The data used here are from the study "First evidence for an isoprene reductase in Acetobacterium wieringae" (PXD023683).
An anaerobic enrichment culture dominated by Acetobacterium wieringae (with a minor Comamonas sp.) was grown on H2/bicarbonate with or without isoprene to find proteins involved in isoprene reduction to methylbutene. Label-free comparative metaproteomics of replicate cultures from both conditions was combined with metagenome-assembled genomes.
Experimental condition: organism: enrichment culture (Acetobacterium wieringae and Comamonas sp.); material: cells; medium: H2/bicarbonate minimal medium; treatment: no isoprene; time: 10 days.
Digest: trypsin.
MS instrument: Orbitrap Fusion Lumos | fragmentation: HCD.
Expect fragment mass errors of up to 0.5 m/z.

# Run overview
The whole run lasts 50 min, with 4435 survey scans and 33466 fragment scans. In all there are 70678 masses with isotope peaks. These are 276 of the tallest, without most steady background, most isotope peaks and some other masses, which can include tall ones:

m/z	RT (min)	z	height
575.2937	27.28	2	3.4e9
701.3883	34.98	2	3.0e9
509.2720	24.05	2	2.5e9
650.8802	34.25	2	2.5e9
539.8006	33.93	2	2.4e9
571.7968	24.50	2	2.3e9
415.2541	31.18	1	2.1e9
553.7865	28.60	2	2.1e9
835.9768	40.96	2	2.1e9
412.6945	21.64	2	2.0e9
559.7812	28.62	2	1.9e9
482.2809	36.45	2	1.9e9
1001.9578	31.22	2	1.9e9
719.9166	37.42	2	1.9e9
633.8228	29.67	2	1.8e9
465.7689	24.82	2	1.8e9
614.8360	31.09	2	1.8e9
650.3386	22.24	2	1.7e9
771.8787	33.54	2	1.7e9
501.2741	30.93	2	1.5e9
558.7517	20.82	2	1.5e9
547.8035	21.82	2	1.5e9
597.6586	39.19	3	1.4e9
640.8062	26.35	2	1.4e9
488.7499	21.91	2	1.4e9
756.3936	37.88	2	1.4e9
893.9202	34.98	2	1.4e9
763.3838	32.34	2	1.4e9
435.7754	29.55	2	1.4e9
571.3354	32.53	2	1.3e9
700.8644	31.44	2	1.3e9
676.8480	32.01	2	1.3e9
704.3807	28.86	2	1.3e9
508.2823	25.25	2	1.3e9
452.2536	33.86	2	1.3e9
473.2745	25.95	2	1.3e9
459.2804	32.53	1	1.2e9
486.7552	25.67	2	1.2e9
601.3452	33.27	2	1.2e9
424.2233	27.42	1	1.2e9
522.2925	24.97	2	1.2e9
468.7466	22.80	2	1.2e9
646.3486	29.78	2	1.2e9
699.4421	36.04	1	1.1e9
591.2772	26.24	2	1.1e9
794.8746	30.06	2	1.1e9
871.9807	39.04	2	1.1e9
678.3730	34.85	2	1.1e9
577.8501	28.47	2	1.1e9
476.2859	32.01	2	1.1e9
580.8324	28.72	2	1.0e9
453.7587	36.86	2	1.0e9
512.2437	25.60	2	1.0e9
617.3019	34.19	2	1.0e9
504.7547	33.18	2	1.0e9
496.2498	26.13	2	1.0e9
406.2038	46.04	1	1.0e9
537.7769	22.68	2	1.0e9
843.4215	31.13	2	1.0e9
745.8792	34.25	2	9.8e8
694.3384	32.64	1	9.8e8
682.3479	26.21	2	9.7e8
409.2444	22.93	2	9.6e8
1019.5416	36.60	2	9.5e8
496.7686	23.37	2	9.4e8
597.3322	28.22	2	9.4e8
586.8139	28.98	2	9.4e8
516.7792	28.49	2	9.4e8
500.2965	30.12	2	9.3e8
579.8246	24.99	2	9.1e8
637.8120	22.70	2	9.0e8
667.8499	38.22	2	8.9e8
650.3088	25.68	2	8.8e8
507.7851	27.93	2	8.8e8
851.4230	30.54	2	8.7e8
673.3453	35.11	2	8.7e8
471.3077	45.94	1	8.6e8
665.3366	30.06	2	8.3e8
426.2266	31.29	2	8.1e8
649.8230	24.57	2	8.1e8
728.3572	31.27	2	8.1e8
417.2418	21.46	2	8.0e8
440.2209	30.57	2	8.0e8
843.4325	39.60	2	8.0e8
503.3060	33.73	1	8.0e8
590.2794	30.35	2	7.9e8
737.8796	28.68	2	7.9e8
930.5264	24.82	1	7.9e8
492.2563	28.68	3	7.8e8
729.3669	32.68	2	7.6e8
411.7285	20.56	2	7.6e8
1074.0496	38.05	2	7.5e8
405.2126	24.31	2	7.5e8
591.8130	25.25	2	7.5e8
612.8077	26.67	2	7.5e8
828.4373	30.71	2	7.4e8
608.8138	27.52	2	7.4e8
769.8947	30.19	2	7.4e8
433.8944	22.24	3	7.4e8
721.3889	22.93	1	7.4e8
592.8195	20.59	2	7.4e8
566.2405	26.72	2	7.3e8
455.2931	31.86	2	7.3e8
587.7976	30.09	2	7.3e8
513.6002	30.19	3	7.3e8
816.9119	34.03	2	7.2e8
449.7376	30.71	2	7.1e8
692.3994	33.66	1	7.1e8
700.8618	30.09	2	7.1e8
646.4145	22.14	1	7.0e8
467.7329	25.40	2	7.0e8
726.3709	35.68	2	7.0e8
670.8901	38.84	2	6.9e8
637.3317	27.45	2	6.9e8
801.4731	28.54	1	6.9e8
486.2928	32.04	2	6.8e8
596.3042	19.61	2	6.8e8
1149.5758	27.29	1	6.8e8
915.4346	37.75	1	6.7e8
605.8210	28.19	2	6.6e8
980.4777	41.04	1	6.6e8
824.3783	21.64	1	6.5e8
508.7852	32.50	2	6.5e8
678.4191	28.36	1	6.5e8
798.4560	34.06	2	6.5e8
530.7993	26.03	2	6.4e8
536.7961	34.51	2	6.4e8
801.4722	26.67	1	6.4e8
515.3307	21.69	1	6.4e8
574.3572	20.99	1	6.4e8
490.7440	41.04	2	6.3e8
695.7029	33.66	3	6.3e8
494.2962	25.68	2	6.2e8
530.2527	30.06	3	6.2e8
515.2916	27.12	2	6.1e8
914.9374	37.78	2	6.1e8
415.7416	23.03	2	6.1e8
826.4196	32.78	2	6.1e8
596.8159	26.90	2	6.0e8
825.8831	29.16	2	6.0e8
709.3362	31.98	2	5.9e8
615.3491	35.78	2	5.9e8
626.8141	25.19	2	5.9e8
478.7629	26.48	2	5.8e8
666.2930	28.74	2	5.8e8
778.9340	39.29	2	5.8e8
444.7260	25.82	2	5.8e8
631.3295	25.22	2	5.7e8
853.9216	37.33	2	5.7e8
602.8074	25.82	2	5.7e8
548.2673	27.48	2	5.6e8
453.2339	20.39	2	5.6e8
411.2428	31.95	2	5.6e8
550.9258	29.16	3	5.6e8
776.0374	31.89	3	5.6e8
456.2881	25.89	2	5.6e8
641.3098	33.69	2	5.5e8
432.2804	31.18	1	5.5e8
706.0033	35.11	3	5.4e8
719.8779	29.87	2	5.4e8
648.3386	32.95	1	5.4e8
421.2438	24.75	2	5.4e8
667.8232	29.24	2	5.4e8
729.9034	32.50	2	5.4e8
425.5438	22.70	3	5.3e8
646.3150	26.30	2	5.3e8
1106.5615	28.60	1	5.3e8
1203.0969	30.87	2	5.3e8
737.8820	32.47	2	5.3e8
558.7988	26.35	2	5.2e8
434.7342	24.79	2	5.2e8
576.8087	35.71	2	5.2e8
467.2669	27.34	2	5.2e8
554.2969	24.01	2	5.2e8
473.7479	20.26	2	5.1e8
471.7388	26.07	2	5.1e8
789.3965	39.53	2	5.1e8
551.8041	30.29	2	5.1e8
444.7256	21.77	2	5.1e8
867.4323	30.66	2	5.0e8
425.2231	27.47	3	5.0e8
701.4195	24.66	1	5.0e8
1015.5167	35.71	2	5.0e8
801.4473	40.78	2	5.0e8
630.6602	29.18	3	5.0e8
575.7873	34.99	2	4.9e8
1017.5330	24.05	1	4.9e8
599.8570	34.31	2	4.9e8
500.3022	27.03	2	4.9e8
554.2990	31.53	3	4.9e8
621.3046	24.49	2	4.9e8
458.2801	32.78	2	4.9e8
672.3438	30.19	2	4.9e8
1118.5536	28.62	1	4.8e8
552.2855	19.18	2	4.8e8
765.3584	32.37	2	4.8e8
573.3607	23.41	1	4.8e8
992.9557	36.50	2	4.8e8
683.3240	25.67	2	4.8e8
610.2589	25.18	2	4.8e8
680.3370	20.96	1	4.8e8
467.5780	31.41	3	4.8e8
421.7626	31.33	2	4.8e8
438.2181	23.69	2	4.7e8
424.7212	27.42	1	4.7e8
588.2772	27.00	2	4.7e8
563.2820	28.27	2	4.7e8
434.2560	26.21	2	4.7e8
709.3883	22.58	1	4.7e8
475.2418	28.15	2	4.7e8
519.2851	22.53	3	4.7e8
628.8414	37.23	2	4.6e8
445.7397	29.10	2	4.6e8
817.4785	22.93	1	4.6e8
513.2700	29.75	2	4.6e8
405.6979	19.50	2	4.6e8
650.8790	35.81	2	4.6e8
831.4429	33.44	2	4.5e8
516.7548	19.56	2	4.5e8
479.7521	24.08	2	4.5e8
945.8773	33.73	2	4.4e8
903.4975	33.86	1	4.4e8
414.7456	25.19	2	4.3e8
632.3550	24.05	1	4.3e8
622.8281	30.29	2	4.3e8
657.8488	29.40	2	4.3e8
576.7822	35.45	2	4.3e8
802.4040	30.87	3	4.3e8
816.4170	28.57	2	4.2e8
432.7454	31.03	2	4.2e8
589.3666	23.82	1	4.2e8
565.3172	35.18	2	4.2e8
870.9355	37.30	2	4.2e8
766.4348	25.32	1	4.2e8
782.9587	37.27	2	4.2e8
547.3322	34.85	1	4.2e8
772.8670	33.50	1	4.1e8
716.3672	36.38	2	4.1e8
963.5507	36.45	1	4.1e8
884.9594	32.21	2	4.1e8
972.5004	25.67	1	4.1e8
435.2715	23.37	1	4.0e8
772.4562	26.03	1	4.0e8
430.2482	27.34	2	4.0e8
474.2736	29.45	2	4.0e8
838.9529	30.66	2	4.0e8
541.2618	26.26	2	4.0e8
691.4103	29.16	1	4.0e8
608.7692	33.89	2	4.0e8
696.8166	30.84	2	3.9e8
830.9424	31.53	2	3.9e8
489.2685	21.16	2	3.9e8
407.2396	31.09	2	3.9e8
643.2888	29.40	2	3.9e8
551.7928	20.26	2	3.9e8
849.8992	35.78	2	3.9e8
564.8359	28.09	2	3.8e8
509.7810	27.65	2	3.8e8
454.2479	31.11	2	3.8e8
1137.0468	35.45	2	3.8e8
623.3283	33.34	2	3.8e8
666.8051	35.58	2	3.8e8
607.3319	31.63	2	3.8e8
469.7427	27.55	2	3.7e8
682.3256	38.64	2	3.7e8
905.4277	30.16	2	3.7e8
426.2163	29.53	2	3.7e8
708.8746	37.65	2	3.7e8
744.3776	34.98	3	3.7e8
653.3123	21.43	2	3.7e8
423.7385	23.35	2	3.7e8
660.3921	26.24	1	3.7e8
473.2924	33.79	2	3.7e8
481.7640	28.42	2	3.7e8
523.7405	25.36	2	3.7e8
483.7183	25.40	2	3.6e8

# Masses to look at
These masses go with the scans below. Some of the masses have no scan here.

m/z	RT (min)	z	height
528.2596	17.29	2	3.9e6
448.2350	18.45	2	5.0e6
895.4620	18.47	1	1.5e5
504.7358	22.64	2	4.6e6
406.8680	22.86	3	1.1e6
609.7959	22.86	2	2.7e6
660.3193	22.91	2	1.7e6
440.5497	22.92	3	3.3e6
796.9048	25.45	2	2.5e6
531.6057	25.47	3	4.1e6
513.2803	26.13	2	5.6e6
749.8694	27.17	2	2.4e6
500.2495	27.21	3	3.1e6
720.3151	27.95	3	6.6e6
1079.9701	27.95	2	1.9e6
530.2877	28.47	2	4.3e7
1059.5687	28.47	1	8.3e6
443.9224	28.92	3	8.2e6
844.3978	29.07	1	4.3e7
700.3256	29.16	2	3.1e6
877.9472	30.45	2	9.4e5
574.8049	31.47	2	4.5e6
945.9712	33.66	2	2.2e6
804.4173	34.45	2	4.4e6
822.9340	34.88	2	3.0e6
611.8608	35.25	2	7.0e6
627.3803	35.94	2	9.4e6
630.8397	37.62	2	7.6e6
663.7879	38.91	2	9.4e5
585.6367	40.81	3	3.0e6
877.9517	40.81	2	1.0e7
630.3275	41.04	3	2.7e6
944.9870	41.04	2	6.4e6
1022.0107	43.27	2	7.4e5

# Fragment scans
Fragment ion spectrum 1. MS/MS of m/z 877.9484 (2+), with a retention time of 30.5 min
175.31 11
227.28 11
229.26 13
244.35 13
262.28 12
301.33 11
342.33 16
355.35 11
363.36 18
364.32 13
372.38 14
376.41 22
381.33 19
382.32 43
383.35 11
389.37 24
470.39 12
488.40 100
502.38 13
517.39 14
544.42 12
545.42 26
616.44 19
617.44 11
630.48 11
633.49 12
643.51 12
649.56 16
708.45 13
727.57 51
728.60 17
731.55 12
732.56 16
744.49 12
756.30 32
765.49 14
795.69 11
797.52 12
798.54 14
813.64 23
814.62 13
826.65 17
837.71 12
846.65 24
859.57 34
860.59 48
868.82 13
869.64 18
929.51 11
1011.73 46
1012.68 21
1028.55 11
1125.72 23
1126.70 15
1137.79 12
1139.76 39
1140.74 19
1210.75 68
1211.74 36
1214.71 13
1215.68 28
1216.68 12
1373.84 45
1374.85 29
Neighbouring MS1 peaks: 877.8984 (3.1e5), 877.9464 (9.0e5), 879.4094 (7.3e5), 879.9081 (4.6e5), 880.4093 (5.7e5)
Proposed peptide: N(+0.98)EHYAQGQVPLQTLR
Probability correct: 60%
Competing matches: NEHYAQ(+0.98)GQVPLQTLR [15%]; something else [25%]
Fragment ions (first sequence):
y1: 175.31
b2-H2O: 227.28
y3-NH3: 372.38
b3: 382.32
b3 isotope: 383.35
y3: 389.37
y4: 517.39
b4: 545.42
b5: 616.44
y5: 630.48
y6: 727.57
y6 isotope: 728.60
b6: 744.49
y13 2+: 756.30
y7: 826.65
b8: 929.51
y9: 1011.73
y9 isotope: 1012.68
b9: 1028.55
b10: 1125.72
b10 isotope: 1126.70
y10: 1139.76
y10 isotope: 1140.74
y11: 1210.75
y11 isotope: 1211.74
y12: 1373.84
y12 isotope: 1374.85

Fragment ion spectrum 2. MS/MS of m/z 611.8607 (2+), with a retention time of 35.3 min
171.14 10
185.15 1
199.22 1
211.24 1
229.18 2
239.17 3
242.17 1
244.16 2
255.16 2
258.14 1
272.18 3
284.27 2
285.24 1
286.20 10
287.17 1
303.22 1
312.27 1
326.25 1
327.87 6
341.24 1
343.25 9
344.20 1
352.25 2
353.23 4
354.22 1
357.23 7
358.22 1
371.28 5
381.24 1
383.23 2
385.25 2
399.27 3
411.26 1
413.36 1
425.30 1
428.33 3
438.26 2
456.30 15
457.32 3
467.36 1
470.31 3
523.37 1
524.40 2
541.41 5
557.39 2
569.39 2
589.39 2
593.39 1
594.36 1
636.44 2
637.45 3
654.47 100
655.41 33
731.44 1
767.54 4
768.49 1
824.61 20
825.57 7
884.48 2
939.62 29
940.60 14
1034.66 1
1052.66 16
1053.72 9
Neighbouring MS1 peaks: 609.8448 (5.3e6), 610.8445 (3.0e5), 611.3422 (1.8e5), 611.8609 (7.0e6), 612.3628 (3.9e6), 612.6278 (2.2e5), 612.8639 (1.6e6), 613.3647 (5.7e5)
Proposed peptide: AVIDGIPTIAPR
Probability correct: 99%
Competing matches: none in contention
Fragment ions:
b2: 171.14
y2: 272.18
b3: 284.27
y6 2+: 327.87
y3: 343.25
a4: 371.28
b4: 399.27
a5: 428.33
b5 or y4: 456.30
y9 2+: 470.31
a6: 541.41
y5: 557.39
y6-H2O: 636.44
y6-NH3: 637.45
y6: 654.47
y6 isotope: 655.41
y8: 824.61
y8 isotope: 825.57
y9: 939.62
y9 isotope: 940.60
y10: 1052.66
y10 isotope: 1053.72

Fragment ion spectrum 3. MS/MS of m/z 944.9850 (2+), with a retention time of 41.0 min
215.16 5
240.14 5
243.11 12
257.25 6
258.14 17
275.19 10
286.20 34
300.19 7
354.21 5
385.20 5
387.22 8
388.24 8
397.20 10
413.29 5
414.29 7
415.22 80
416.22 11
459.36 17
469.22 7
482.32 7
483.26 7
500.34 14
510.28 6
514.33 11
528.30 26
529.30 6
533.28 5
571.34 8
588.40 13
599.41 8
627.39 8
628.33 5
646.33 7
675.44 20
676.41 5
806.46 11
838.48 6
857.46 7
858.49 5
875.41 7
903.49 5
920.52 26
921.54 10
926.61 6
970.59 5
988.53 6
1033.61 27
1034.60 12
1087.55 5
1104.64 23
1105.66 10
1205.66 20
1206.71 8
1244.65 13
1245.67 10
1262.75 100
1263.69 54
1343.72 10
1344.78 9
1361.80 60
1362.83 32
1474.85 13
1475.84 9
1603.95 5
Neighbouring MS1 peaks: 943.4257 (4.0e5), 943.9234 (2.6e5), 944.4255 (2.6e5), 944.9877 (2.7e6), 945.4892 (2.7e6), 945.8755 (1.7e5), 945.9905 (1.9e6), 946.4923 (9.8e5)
Proposed peptide: DGIEIVGTALNMSEAIQK
Probability correct: 99%
Competing matches: none in contention
Fragment ions:
y2-H2O: 257.25
a3 or y2-NH3: 258.14
y2: 275.19
b3: 286.20
a4: 387.22
b4-H2O: 397.20
b4: 415.22
b4 isotope: 416.22
y4: 459.36
a5: 500.34
b5-H2O: 510.28
b5: 528.30
b5 isotope: 529.30
y5-NH3: 571.34
y5: 588.40
a6: 599.41
b6: 627.39
y6: 675.44
y6 isotope: 676.41
y7: 806.46
b9-H2O: 838.48
y8-NH3: 903.49
y8: 920.52
y8 isotope: 921.54
y9: 1033.61
y9 isotope: 1034.60
y10-NH3: 1087.55
y10: 1104.64
y10 isotope: 1105.66
y11: 1205.66
y11 isotope: 1206.71
y12-H2O: 1244.65
y12: 1262.75
y12 isotope: 1263.69
y13-H2O: 1343.72
y13: 1361.80
y13 isotope: 1362.83
y14: 1474.85
y14 isotope: 1475.84
y15: 1603.95

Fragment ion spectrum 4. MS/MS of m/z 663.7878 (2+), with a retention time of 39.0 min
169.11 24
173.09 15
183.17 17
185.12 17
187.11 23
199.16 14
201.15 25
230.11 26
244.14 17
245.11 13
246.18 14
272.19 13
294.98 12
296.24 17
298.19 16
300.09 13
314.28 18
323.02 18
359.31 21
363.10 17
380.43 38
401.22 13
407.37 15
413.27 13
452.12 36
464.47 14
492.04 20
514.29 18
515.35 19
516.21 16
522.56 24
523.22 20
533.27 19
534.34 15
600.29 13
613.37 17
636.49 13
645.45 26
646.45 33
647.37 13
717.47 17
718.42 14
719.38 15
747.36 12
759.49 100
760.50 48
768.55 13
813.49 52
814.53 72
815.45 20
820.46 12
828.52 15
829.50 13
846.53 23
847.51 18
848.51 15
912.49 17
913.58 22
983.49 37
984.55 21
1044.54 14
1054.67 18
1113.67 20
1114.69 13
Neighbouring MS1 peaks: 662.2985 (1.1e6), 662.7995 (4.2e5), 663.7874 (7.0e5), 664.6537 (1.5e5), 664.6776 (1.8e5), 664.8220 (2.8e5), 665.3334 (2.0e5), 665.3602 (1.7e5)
Proposed peptide: none found

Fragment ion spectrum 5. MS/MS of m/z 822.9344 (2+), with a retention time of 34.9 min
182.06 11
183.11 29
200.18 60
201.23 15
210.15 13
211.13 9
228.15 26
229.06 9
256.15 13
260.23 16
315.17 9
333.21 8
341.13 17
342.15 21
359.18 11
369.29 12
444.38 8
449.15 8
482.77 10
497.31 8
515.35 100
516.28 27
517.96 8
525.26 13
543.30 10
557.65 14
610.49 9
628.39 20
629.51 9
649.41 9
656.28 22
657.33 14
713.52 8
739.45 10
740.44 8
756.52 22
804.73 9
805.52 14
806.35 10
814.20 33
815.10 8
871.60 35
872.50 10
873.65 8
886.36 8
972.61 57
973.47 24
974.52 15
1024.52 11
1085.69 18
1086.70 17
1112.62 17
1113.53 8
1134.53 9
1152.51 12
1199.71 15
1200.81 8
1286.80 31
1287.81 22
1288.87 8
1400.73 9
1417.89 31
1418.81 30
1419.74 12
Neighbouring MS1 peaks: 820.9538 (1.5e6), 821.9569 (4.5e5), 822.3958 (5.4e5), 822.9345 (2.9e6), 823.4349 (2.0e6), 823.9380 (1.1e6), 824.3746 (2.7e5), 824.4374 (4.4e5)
Proposed peptide: QVMSNLTDQLPSAIK
Probability correct: 99%
Competing matches: none in contention
Fragment ions:
a2: 200.18
b2-H2O: 210.15
b2: 228.15
y2: 260.23
b3-H2O: 341.13
b3-NH3: 342.15
b3: 359.18
y5: 515.35
y5 isotope: 516.28
b5-NH3: 543.30
y6-H2O: 610.49
y6: 628.39
y6 isotope: 629.51
b6-NH3: 656.28
y7-NH3: 739.45
y7: 756.52
parent-H2O 2+: 814.20
y8: 871.60
y8 isotope: 872.50
y9: 972.61
y9 isotope: 973.47
y10: 1085.69
b10-H2O: 1112.62
y11: 1199.71
y11 isotope: 1200.81
y12: 1286.80
y12 isotope: 1287.81
y13-NH3: 1400.73
y13: 1417.89
y13 isotope: 1418.81

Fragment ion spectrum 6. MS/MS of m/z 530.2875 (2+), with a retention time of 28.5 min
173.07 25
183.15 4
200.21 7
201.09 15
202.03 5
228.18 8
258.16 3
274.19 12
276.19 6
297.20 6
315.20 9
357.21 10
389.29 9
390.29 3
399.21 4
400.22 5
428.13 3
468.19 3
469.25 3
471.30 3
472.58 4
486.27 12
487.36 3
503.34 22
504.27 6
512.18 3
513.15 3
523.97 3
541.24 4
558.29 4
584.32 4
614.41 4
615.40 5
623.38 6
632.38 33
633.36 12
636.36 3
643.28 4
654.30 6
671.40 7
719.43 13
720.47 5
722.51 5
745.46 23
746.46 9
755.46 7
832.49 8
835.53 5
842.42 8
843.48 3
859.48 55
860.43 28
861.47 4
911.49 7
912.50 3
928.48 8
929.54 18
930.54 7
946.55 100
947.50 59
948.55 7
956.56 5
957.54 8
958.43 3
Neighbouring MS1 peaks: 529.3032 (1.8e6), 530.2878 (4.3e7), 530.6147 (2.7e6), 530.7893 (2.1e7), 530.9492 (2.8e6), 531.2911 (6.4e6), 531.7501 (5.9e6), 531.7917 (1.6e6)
Proposed peptide: ISNLENLEK
Probability correct: 99%
Competing matches: none in contention
Fragment ions:
a2: 173.07
b2-H2O: 183.15
b2: 201.09
y2-H2O: 258.16
y2: 276.19
b3-H2O: 297.20
b3: 315.20
y3: 389.29
y3 isotope: 390.29
y4-NH3: 486.27
y4-NH3 isotope: 487.36
y4: 503.34
y4 isotope: 504.27
y5-H2O: 614.41
y5-NH3: 615.40
y5: 632.38
y5 isotope: 633.36
b6-NH3: 654.30
b6: 671.40
y6: 745.46
y6 isotope: 746.46
y7-NH3: 842.42
y7-NH3 isotope: 843.48
y7: 859.48
y7 isotope: 860.43
y8-H2O: 928.48
y8-NH3: 929.54
y8-NH3 isotope: 930.54
y8: 946.55
y8 isotope: 947.50

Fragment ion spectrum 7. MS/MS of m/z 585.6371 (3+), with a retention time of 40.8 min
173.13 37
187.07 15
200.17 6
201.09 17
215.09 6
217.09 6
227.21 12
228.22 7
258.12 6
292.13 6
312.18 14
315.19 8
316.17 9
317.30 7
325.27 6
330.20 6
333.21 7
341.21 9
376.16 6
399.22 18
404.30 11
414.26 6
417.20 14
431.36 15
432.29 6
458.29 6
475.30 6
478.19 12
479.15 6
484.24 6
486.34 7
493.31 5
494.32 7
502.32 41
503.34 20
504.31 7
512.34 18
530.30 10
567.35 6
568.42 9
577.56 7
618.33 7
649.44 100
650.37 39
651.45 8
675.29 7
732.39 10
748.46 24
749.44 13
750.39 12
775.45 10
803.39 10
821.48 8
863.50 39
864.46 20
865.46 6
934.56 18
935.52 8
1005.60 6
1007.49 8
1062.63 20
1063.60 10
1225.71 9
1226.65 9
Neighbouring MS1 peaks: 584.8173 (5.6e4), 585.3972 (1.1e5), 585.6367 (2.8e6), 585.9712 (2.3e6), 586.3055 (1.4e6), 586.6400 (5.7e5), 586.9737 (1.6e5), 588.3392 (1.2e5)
Proposed peptide: SLDTIYGAADVFANAVK
Probability correct: 99%
Competing matches: none in contention
Fragment ions:
a2: 173.13
b2: 201.09
b3: 316.17
y6 2+: 325.27
b4-H2O: 399.22
y4-NH3: 414.26
b4: 417.20
y4: 431.36
y5-H2O: 484.24
y10-H2O 2+: 494.32
y5: 502.32
b5-H2O: 512.34
b5: 530.30
b12-H2O 2+: 618.33
y6: 649.44
y6 isotope: 650.37
b6-H2O: 675.29
b7-H2O: 732.39
y7: 748.46
y7 isotope: 749.44
b8-H2O: 803.39
b8: 821.48
y8: 863.50
y8 isotope: 864.46
y9: 934.56
y9 isotope: 935.52
y10: 1005.60
b10: 1007.49
y11: 1062.63
y11 isotope: 1063.60
y12: 1225.71
y12 isotope: 1226.65

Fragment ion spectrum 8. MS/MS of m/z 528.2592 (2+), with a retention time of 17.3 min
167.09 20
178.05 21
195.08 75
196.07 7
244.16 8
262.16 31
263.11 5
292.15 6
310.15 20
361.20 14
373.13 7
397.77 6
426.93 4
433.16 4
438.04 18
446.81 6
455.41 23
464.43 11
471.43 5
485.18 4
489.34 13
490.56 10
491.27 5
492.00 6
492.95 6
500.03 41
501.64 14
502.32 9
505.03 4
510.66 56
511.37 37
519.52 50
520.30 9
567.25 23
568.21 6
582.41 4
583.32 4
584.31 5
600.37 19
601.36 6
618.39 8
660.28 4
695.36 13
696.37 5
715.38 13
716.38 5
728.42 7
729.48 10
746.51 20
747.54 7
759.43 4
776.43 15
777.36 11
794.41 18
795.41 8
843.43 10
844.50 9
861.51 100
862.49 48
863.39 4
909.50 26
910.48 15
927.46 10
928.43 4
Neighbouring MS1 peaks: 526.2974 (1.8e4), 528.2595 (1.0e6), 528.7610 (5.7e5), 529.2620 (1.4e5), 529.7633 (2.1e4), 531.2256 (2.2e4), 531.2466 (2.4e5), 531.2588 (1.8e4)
Proposed peptide: GHDQEKVDK
Probability correct: 99%
Competing matches: none in contention
Fragment ions:
a2: 167.09
b2: 195.08
y2-H2O: 244.16
y2: 262.16
b3-H2O: 292.15
b3: 310.15
y3: 361.20
b8 2+: 455.41
y4-H2O: 471.43
y4: 489.34
y8 2+: 500.03
parent-H2O 2+: 519.52
b5: 567.25
b5 isotope: 568.21
y5-H2O: 600.37
y5: 618.39
b6: 695.36
b6 isotope: 696.37
y6-H2O: 728.42
y6: 746.51
y6 isotope: 747.54
b7-H2O: 776.43
b7: 794.41
b7 isotope: 795.41
y7-H2O: 843.43
y7: 861.51
y7 isotope: 862.49
b8: 909.50
b8 isotope: 910.48

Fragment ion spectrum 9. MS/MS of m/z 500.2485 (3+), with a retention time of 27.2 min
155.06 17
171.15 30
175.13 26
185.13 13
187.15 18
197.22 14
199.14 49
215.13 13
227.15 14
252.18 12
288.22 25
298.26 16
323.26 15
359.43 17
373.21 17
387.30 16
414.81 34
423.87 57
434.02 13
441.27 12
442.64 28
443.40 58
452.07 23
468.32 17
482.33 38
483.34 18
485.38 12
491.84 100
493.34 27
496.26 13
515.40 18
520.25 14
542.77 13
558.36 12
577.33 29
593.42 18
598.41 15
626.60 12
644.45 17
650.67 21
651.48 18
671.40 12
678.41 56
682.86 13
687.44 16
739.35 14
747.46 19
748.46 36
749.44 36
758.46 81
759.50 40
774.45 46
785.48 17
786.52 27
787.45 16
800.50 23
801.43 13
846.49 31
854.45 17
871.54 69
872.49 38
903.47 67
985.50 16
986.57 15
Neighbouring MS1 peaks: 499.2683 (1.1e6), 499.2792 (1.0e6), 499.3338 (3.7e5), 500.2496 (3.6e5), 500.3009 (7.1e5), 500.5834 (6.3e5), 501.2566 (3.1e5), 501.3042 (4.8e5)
Proposed peptide: VVDTVMDNHAIER
Probability correct: 90%
Competing matches: none in contention
Fragment ions:
a2: 171.15
y1: 175.13
b2: 199.14
b6 2+: 323.26
y8 2+: 493.34
b5-H2O: 496.26
y9 2+: 542.77
y10 2+: 593.42
b11 2+: 598.41
y11 2+: 650.67
y6: 739.35
y7: 854.45
y8: 985.50

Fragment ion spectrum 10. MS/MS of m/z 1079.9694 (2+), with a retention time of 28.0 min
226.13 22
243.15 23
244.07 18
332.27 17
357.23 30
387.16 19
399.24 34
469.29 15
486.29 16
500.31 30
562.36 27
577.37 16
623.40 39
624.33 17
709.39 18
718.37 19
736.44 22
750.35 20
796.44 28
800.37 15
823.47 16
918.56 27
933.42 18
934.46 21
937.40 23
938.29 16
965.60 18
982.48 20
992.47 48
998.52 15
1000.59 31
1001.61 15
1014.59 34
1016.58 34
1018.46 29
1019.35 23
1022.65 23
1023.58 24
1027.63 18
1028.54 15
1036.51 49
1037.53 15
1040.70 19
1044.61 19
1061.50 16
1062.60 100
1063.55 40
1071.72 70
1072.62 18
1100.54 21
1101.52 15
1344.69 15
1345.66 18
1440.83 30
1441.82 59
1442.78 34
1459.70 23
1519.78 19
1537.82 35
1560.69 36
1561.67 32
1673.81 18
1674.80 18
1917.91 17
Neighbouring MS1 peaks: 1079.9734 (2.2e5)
Proposed peptide: NKNELTDEDYNNFYHDK
Probability correct: 99%
Competing matches: none in contention
Fragment ions:
b2-NH3: 226.13
b2: 243.15
b3: 357.23
y3: 399.24
b4-NH3: 469.29
b4: 486.29
y4: 562.36
y5: 709.39
y6: 823.47
y7: 937.40
y7 isotope: 938.29
y8: 1100.54
y8 isotope: 1101.52
y10: 1344.69
y11: 1459.70
y12: 1560.69
y12 isotope: 1561.67
y13: 1673.81
y13 isotope: 1674.80

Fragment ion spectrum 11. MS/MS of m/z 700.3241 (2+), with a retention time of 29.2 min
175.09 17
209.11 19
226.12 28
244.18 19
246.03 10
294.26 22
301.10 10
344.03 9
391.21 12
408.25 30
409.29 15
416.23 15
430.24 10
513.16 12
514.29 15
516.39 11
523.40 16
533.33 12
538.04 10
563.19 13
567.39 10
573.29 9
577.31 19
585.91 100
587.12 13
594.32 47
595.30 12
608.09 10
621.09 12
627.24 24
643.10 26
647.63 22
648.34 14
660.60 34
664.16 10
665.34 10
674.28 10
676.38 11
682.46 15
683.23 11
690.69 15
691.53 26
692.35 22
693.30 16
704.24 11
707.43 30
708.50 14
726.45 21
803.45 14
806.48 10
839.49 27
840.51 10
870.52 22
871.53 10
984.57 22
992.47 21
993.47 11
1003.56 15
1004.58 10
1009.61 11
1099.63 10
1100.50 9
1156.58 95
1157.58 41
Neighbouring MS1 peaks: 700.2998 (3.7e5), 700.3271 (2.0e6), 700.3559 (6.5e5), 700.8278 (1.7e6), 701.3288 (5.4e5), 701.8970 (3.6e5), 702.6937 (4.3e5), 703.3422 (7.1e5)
Proposed peptide: DKGDNYIADNFK
Probability correct: 90%
Competing matches: none in contention
Fragment ions:
b2-H2O: 226.12
b2: 244.18
y2: 294.26
b3: 301.10
y3-NH3: 391.21
y3: 408.25
b4: 416.23
b5-NH3: 513.16
y4: 523.40
y5-NH3: 577.31
y5: 594.32
y5 isotope: 595.30
y11 2+: 643.10
b6-NH3: 676.38
parent-H2O 2+: 691.53
y6: 707.43
y6 isotope: 708.50
b7: 806.48
y7: 870.52
y7 isotope: 871.53
y8: 984.57
b9: 992.47
b9 isotope: 993.47
y9: 1099.63
y10: 1156.58
y10 isotope: 1157.58

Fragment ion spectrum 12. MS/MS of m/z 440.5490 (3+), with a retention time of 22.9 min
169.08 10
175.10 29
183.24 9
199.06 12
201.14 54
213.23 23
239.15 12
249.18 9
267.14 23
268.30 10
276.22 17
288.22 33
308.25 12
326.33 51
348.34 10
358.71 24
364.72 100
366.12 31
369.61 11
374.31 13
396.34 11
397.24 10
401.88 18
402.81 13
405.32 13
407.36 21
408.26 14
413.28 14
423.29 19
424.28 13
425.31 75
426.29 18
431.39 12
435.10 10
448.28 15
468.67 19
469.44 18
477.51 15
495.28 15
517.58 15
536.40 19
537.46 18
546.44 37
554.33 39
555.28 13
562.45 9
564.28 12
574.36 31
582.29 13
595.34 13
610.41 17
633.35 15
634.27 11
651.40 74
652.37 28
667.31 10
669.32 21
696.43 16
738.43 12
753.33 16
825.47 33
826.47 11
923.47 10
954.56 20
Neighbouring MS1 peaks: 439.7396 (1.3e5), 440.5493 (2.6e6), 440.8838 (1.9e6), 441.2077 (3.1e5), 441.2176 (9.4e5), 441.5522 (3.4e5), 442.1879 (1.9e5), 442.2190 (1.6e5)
Proposed peptide: DIHESSPEHLR
Probability correct: 99%
Competing matches: none in contention
Fragment ions:
y1: 175.10
a2: 201.14
y3 2+: 213.23
y2: 288.22
y5 2+: 326.33
y9 3+: 364.72
b3: 366.12
y7 2+: 413.28
y3: 425.31
y3 isotope: 426.29
b8 2+: 448.28
b4: 495.28
y9 2+: 546.44
y4: 554.33
y4 isotope: 555.28
b5-H2O or b10-H2O 2+: 564.28
b5: 582.29
y5: 651.40
y5 isotope: 652.37
b6: 669.32
y6: 738.43
y7: 825.47
y7 isotope: 826.47
y8: 954.56

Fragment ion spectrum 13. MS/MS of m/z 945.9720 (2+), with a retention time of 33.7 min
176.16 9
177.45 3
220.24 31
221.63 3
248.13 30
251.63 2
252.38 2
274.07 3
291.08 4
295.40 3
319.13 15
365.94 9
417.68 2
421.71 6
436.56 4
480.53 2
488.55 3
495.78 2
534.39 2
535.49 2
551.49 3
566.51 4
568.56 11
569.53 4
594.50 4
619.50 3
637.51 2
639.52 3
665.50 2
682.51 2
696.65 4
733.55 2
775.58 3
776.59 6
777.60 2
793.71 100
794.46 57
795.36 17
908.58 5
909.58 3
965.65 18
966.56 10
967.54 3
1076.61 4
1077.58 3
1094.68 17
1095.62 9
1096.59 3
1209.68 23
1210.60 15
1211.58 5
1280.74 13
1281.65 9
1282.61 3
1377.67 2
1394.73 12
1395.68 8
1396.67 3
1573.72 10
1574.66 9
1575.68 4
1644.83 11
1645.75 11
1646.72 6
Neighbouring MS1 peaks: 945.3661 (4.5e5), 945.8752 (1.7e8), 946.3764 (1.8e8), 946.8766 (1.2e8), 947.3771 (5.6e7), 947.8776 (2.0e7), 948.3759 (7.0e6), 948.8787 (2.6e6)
Proposed peptide: unassigned

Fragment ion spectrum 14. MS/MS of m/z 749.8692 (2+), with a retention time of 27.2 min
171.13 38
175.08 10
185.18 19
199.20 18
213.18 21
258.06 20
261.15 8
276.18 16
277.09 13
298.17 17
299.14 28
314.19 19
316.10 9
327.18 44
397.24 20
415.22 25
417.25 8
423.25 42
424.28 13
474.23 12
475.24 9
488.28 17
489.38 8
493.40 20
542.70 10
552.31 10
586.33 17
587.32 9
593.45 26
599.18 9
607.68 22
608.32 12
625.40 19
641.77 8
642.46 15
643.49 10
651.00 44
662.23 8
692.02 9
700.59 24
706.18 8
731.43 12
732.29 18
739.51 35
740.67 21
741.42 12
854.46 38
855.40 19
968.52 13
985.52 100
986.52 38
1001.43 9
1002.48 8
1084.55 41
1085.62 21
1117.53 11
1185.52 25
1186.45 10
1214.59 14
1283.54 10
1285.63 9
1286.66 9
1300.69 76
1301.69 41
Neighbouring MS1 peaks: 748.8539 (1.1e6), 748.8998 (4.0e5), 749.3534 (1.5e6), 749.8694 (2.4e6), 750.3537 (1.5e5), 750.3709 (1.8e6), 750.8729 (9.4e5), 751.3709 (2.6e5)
The same neutral mass as scan 9, in a different charge state and at about the same time. The peaks in common include that scan's b2, y1, y6, y7, y8, y8 2+, y10 2+ and y11 2+.
Proposed peptide: VVDTVMDNHAIER
Probability correct: 99%
Competing matches: none in contention
Fragment ions:
a2: 171.13
y1: 175.08
b2: 199.20
b3: 314.19
b4-H2O: 397.24
b4: 415.22
y3: 417.25
y4: 488.28
y8 2+: 493.40
y10 2+: 593.45
y5-NH3: 608.32
y5: 625.40
y11 2+: 651.00
y12 2+: 700.59
y6: 739.51
y6 isotope: 740.67
y7: 854.46
y7 isotope: 855.40
y8: 985.52
y8 isotope: 986.52
y9: 1084.55
y9 isotope: 1085.62
y10: 1185.52
y10 isotope: 1186.45
y11: 1300.69
y11 isotope: 1301.69

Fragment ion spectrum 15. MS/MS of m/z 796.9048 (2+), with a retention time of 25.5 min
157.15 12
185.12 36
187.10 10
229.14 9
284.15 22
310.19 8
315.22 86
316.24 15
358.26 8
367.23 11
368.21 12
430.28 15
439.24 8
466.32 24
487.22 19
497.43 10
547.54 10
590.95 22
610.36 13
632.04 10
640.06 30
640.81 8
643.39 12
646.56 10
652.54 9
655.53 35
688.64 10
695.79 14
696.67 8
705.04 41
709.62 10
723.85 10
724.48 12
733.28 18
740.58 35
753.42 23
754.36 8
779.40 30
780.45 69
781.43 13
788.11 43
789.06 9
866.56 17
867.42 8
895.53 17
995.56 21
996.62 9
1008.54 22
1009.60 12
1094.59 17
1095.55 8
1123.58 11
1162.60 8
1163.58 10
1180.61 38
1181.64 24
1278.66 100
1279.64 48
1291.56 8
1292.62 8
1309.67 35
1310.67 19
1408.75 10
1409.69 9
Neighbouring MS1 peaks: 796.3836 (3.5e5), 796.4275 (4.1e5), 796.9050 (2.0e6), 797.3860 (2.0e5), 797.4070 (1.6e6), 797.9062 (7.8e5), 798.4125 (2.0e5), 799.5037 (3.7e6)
Proposed peptide: LAVEGDLDHRGDPAK
Probability correct: 99%
Competing matches: none in contention
Fragment ions:
a2: 157.15
b2: 185.12
b3: 284.15
y3: 315.22
y4: 430.28
y5: 487.22
y11 2+: 590.95
b12 2+: 640.06
y6: 643.39
y12 2+: 655.53
y13 2+: 705.04
b14 2+: 723.85
y14 2+: 740.58
y7: 780.45
y7 isotope: 781.43
parent-H2O 2+: 788.11
y8: 895.53
y9: 1008.54
y9 isotope: 1009.60
y10: 1123.58
y11-H2O: 1162.60
b11: 1163.58
y11: 1180.61
y11 isotope: 1181.64
b12: 1278.66
b12 isotope: 1279.64
y12: 1309.67
y12 isotope: 1310.67
y13: 1408.75
y13 isotope: 1409.69

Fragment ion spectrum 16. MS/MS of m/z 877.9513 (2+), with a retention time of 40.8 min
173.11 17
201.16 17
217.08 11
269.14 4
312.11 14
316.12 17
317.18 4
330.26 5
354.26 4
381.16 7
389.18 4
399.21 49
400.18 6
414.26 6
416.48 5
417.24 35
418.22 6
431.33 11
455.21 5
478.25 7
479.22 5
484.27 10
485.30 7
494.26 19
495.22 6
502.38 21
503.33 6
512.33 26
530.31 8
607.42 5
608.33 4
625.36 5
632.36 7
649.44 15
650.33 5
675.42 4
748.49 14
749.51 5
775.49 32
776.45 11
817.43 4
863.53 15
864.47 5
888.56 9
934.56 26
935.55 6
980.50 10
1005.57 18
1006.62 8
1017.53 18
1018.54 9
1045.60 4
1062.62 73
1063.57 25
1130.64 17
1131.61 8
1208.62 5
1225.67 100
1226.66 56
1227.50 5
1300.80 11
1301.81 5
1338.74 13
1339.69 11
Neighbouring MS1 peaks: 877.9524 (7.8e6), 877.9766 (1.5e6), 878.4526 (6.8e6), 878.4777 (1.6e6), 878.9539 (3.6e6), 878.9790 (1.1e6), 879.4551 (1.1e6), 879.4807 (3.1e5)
Same neutral mass as scan 7, in a different charge state and at about the same time. The peaks in common include scan 7's y5, y6, y7, y8, y9, y10, y11 and y12.
Proposed peptide: SLDTIYGAADVFANAVK
Probability correct: 99%
Competing matches: none in contention
Fragment ions:
a2: 173.11
b2: 201.16
b3: 316.12
a4: 389.18
b4-H2O: 399.21
y4-NH3: 414.26
b4: 417.24
b4 isotope: 418.22
y4: 431.33
y5-H2O: 484.27
y5: 502.38
b5-H2O: 512.33
b5: 530.31
y6-NH3: 632.36
y6: 649.44
y6 isotope: 650.33
b6-H2O: 675.42
y7: 748.49
y7 isotope: 749.51
y8: 863.53
y9: 934.56
y9 isotope: 935.55
y10: 1005.57
y10 isotope: 1006.62
y11-NH3: 1045.60
y11: 1062.62
y11 isotope: 1063.57
y12-NH3: 1208.62
y12: 1225.67
y12 isotope: 1226.66
y13: 1338.74
y13 isotope: 1339.69

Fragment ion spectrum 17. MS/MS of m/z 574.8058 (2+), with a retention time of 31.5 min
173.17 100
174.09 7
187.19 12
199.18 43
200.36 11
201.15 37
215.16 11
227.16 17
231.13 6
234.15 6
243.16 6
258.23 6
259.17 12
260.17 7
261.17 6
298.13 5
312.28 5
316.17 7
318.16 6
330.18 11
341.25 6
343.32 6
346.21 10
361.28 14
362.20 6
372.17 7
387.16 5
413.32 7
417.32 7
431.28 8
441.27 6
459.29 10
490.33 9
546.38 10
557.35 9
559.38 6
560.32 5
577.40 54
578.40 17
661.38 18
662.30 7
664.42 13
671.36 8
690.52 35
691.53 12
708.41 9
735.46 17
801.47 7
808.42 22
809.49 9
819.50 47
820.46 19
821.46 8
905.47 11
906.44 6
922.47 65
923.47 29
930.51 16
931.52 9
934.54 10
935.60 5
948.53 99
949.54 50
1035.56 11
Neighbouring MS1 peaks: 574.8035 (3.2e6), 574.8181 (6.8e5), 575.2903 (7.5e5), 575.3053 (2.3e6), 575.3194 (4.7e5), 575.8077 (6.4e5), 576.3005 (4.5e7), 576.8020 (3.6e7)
Proposed peptide: SLEEISETIK
Probability correct: 99%
Competing matches: none in contention
Fragment ions:
a2: 173.17
b2: 201.15
y2-NH3: 243.16
b3-H2O: 312.28
b3: 330.18
y3-H2O: 343.32
y3: 361.28
a4: 431.28
b4-H2O: 441.27
b4: 459.29
y4: 490.33
y5-H2O: 559.38
y5: 577.40
y5 isotope: 578.40
y6: 690.52
y6 isotope: 691.53
y7-H2O: 801.47
y7: 819.50
y7 isotope: 820.46
y8-H2O: 930.51
y8: 948.53
y8 isotope: 949.54

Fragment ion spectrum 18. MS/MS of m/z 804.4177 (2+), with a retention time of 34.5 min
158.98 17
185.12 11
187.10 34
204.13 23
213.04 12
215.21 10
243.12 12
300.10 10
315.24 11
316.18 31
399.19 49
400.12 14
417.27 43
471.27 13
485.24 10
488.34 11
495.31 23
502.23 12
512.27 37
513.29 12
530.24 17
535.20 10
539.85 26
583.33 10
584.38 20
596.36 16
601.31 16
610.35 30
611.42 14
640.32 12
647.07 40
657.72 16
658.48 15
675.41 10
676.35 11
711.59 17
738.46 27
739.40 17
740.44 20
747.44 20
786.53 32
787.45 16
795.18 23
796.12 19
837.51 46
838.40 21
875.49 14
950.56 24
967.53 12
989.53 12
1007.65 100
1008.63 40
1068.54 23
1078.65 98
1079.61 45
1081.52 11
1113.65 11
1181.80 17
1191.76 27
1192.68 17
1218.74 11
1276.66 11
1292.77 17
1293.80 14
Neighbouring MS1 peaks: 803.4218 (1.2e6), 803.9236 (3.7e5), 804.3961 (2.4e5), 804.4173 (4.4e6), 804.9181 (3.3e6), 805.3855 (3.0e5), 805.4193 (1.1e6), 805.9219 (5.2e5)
Proposed peptide: DAETLAGIVKDYQGK
Probability correct: 99%
Competing matches: none in contention
Fragment ions:
b2: 187.10
y2: 204.13
y3-NH3: 315.24
b3: 316.18
b4-H2O: 399.19
b4-H2O isotope: 400.12
b4: 417.27
y4: 495.31
a5: 502.23
b5-H2O: 512.27
b5-H2O isotope: 513.29
b5: 530.24
y10 2+: 539.85
b6-H2O: 583.33
y11 2+: 596.36
b6: 601.31
y5: 610.35
y5 isotope: 611.42
b7-H2O: 640.32
y12 2+: 647.07
y13 2+: 711.59
y6: 738.46
y6 isotope: 739.40
y7: 837.51
y7 isotope: 838.40
y8: 950.56
y9: 1007.65
y9 isotope: 1008.63
y10: 1078.65
y10 isotope: 1079.61
b11: 1113.65
y11: 1191.76
y11 isotope: 1192.68
b12: 1276.66
y12: 1292.77
y12 isotope: 1293.80

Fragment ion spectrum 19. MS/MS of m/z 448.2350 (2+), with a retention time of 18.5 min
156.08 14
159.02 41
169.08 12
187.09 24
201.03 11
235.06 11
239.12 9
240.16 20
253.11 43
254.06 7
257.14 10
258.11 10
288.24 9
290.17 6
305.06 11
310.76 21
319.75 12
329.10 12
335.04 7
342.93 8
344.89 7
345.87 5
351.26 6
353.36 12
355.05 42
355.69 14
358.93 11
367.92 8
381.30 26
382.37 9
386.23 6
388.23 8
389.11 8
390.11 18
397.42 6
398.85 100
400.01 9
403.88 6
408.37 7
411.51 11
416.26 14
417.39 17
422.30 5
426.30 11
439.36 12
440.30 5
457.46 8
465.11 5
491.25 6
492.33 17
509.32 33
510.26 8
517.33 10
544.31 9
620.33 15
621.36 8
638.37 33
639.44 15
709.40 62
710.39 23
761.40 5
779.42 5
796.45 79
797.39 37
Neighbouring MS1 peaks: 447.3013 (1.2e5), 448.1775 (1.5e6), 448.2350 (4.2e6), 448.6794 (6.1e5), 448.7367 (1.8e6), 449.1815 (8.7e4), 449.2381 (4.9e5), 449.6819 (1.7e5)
Proposed peptide: VSAEQKPH
Probability correct: 99%
Competing matches: none in contention
Fragment ions:
y1: 156.08
a2: 159.02
b2-H2O: 169.08
b2: 187.09
y2-H2O: 235.06
b3-H2O: 240.16
y2: 253.11
b3: 258.11
y5 2+: 319.75
y6 2+: 355.05
y3: 381.30
y3 isotope: 382.37
y7 2+: 398.85
parent-H2O 2+: 439.36
y4-NH3: 492.33
y4: 509.32
y4 isotope: 510.26
y5-H2O: 620.33
y5: 638.37
y5 isotope: 639.44
y6: 709.40
y6 isotope: 710.39
y7-NH3: 779.42
y7: 796.45
y7 isotope: 797.39

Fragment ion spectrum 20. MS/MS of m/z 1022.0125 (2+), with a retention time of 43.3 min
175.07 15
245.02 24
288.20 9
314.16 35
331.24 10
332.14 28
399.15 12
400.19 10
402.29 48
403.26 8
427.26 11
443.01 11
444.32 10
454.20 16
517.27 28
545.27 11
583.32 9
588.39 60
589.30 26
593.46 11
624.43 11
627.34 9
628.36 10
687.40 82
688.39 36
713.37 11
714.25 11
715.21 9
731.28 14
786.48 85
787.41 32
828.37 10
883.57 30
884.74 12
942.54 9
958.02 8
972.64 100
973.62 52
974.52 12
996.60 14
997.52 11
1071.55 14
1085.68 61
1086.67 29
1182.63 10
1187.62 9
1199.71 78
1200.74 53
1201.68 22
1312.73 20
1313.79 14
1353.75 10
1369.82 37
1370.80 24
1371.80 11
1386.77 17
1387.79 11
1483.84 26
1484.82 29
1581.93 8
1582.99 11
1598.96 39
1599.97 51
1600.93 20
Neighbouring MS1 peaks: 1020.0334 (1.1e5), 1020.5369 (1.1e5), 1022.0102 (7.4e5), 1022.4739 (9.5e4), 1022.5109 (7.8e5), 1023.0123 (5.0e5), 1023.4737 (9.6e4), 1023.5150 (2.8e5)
Proposed peptide: DESIDNGLNLWVVADNIR
Probability correct: 99%
Competing matches: none in contention
Fragment ions:
y1: 175.07
b2: 245.02
y2: 288.20
b3-H2O: 314.16
b3: 332.14
y3: 402.29
y3 isotope: 403.26
b4-H2O: 427.26
y4: 517.27
y5: 588.39
y5 isotope: 589.30
y6: 687.40
y6 isotope: 688.39
b7-H2O: 713.37
b7: 731.28
y7: 786.48
y7 isotope: 787.41
y8: 972.64
y8 isotope: 973.62
b10: 1071.55
y9: 1085.68
y9 isotope: 1086.67
y10-NH3: 1182.63
y10: 1199.71
y10 isotope: 1200.74
y11: 1312.73
y11 isotope: 1313.79
y12: 1369.82
y12 isotope: 1370.80
y13: 1483.84
y13 isotope: 1484.82
y14-NH3: 1581.93
y14: 1598.96

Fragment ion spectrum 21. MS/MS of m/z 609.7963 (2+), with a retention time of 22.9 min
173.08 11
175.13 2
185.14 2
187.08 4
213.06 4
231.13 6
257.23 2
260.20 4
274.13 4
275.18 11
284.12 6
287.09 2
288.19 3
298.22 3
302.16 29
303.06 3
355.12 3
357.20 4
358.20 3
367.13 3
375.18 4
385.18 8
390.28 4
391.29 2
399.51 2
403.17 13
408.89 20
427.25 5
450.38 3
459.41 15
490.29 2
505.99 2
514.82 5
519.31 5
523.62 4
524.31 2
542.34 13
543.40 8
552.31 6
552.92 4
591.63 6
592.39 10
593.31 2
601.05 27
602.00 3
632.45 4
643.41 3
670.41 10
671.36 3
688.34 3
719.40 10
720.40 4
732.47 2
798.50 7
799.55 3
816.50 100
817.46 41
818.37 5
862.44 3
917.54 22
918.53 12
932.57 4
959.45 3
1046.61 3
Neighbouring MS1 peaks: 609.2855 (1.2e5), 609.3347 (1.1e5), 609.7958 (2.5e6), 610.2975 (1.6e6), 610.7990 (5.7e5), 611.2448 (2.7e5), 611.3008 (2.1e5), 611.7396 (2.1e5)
Proposed peptide: DGETPSLEDKK
Probability correct: 99%
Competing matches: none in contention
Fragment ions:
b2: 173.08
y2-H2O: 257.23
a3: 274.13
y2: 275.18
b3-H2O: 284.12
b3: 302.16
a4: 375.18
b4-H2O: 385.18
y3: 390.28
b4: 403.17
y7 2+: 408.89
y8 2+: 459.41
y4: 519.31
y10 2+: 552.31
parent-H2O 2+: 601.05
y5: 632.45
y6: 719.40
y6 isotope: 720.40
y7-H2O: 798.50
y7-H2O isotope: 799.55
y7: 816.50
y7 isotope: 817.46
y8: 917.54
y8 isotope: 918.53
y9: 1046.61

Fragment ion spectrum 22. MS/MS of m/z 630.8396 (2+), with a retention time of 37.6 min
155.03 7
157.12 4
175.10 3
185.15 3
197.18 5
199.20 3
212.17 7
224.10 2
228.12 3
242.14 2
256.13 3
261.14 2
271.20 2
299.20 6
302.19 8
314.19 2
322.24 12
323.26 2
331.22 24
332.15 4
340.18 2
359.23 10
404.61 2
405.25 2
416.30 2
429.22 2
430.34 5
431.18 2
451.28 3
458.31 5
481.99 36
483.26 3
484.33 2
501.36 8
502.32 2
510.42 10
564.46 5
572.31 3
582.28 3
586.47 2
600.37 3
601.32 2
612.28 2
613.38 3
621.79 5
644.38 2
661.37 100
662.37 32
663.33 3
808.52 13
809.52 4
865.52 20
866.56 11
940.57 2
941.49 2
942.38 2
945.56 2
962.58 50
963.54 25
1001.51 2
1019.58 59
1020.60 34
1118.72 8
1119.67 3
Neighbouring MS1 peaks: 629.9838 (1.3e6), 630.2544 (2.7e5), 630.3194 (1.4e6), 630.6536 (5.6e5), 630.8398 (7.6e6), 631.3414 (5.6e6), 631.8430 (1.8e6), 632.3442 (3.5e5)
Proposed peptide: AAVGPGFPIEFR
Probability correct: 99%
Competing matches: none in contention
Fragment ions:
y1-H2O: 157.12
y1: 175.10
b3-H2O: 224.10
b3: 242.14
a4: 271.20
b4: 299.20
y2: 322.24
y3: 451.28
y8 2+: 481.99
y9 2+: 510.42
y4: 564.46
b7-H2O: 582.28
b7: 600.37
y5-NH3: 644.38
y5: 661.37
y5 isotope: 662.37
y6: 808.52
y6 isotope: 809.52
y7: 865.52
y7 isotope: 866.56
y8-NH3: 945.56
y8: 962.58
y8 isotope: 963.54
y9-H2O: 1001.51
y9: 1019.58
y9 isotope: 1020.60
y10: 1118.72
y10 isotope: 1119.67

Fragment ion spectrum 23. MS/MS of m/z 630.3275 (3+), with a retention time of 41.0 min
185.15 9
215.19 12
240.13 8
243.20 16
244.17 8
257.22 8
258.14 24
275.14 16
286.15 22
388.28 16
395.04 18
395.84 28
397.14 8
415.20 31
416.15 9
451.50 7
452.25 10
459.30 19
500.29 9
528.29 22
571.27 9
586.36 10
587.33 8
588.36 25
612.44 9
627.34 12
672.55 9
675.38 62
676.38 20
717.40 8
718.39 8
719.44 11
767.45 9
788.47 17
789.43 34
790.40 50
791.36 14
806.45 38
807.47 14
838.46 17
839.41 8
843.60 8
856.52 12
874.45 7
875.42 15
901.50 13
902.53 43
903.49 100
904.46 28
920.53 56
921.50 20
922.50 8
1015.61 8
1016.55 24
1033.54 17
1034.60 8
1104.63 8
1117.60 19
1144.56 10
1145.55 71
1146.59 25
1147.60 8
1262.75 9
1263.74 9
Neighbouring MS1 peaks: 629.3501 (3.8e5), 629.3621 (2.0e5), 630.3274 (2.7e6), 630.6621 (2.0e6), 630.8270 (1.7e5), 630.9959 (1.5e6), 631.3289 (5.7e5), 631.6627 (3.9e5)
The same neutral mass as scan 3, at another charge and at about the same time. Shared peaks include scan 3's y4, y5, y6, y7, y8, y9, y10 and y12.
Proposed peptide: DGIEIVGTALNMSEAIQK
Probability correct: 99%
Competing matches: none in contention
Fragment ions:
y2-H2O: 257.22
a3 or y2-NH3: 258.14
y2: 275.14
b3: 286.15
y3: 388.28
b4-H2O: 397.14
b4: 415.20
b4 isotope: 416.15
y4: 459.30
a5: 500.29
b5: 528.29
y5-NH3: 571.27
y5: 588.36
b6: 627.34
y13-H2O 2+: 672.55
y6: 675.38
y6 isotope: 676.38
b8-H2O: 767.45
y7-H2O: 788.47
y7-NH3: 789.43
y7: 806.45
y7 isotope: 807.47
b9-H2O: 838.46
b9-H2O isotope: 839.41
b9: 856.52
y8-NH3: 903.49
y8-NH3 isotope: 904.46
y8: 920.53
y8 isotope: 921.50
y9-H2O: 1015.61
y9-NH3: 1016.55
y9: 1033.54
y9 isotope: 1034.60
y10: 1104.63
y12: 1262.75

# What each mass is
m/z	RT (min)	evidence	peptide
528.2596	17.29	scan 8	GHDQEKVDK
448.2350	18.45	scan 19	VSAEQKPH
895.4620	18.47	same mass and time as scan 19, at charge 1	VSAEQKPH
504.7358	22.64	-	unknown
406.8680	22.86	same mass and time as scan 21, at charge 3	DGETPSLEDKK
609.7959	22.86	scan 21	DGETPSLEDKK
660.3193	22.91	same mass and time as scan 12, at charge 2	DIHESSPEHLR
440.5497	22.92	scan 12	DIHESSPEHLR
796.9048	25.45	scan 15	LAVEGDLDHRGDPAK
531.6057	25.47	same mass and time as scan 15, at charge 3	LAVEGDLDHRGDPAK
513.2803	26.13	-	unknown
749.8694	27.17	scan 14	VVDTVMDNHAIER
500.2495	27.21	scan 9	VVDTVMDNHAIER
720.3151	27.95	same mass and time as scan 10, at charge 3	NKNELTDEDYNNFYHDK
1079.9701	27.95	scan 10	NKNELTDEDYNNFYHDK
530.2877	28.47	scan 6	ISNLENLEK
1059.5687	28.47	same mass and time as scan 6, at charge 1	ISNLENLEK
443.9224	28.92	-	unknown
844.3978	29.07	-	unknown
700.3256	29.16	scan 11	DKGDNYIADNFK
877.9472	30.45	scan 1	N(+0.98)EHYAQGQVPLQTLR (uncertain)
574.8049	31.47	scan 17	SLEEISETIK
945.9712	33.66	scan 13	unknown
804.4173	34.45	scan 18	DAETLAGIVKDYQGK
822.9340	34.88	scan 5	QVMSNLTDQLPSAIK
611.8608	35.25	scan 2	AVIDGIPTIAPR
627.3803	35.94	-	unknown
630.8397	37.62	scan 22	AAVGPGFPIEFR
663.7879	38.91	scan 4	unknown
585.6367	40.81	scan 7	SLDTIYGAADVFANAVK
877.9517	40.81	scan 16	SLDTIYGAADVFANAVK
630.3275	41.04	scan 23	DGIEIVGTALNMSEAIQK
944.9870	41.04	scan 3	DGIEIVGTALNMSEAIQK
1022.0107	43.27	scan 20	DESIDNGLNLWVVADNIR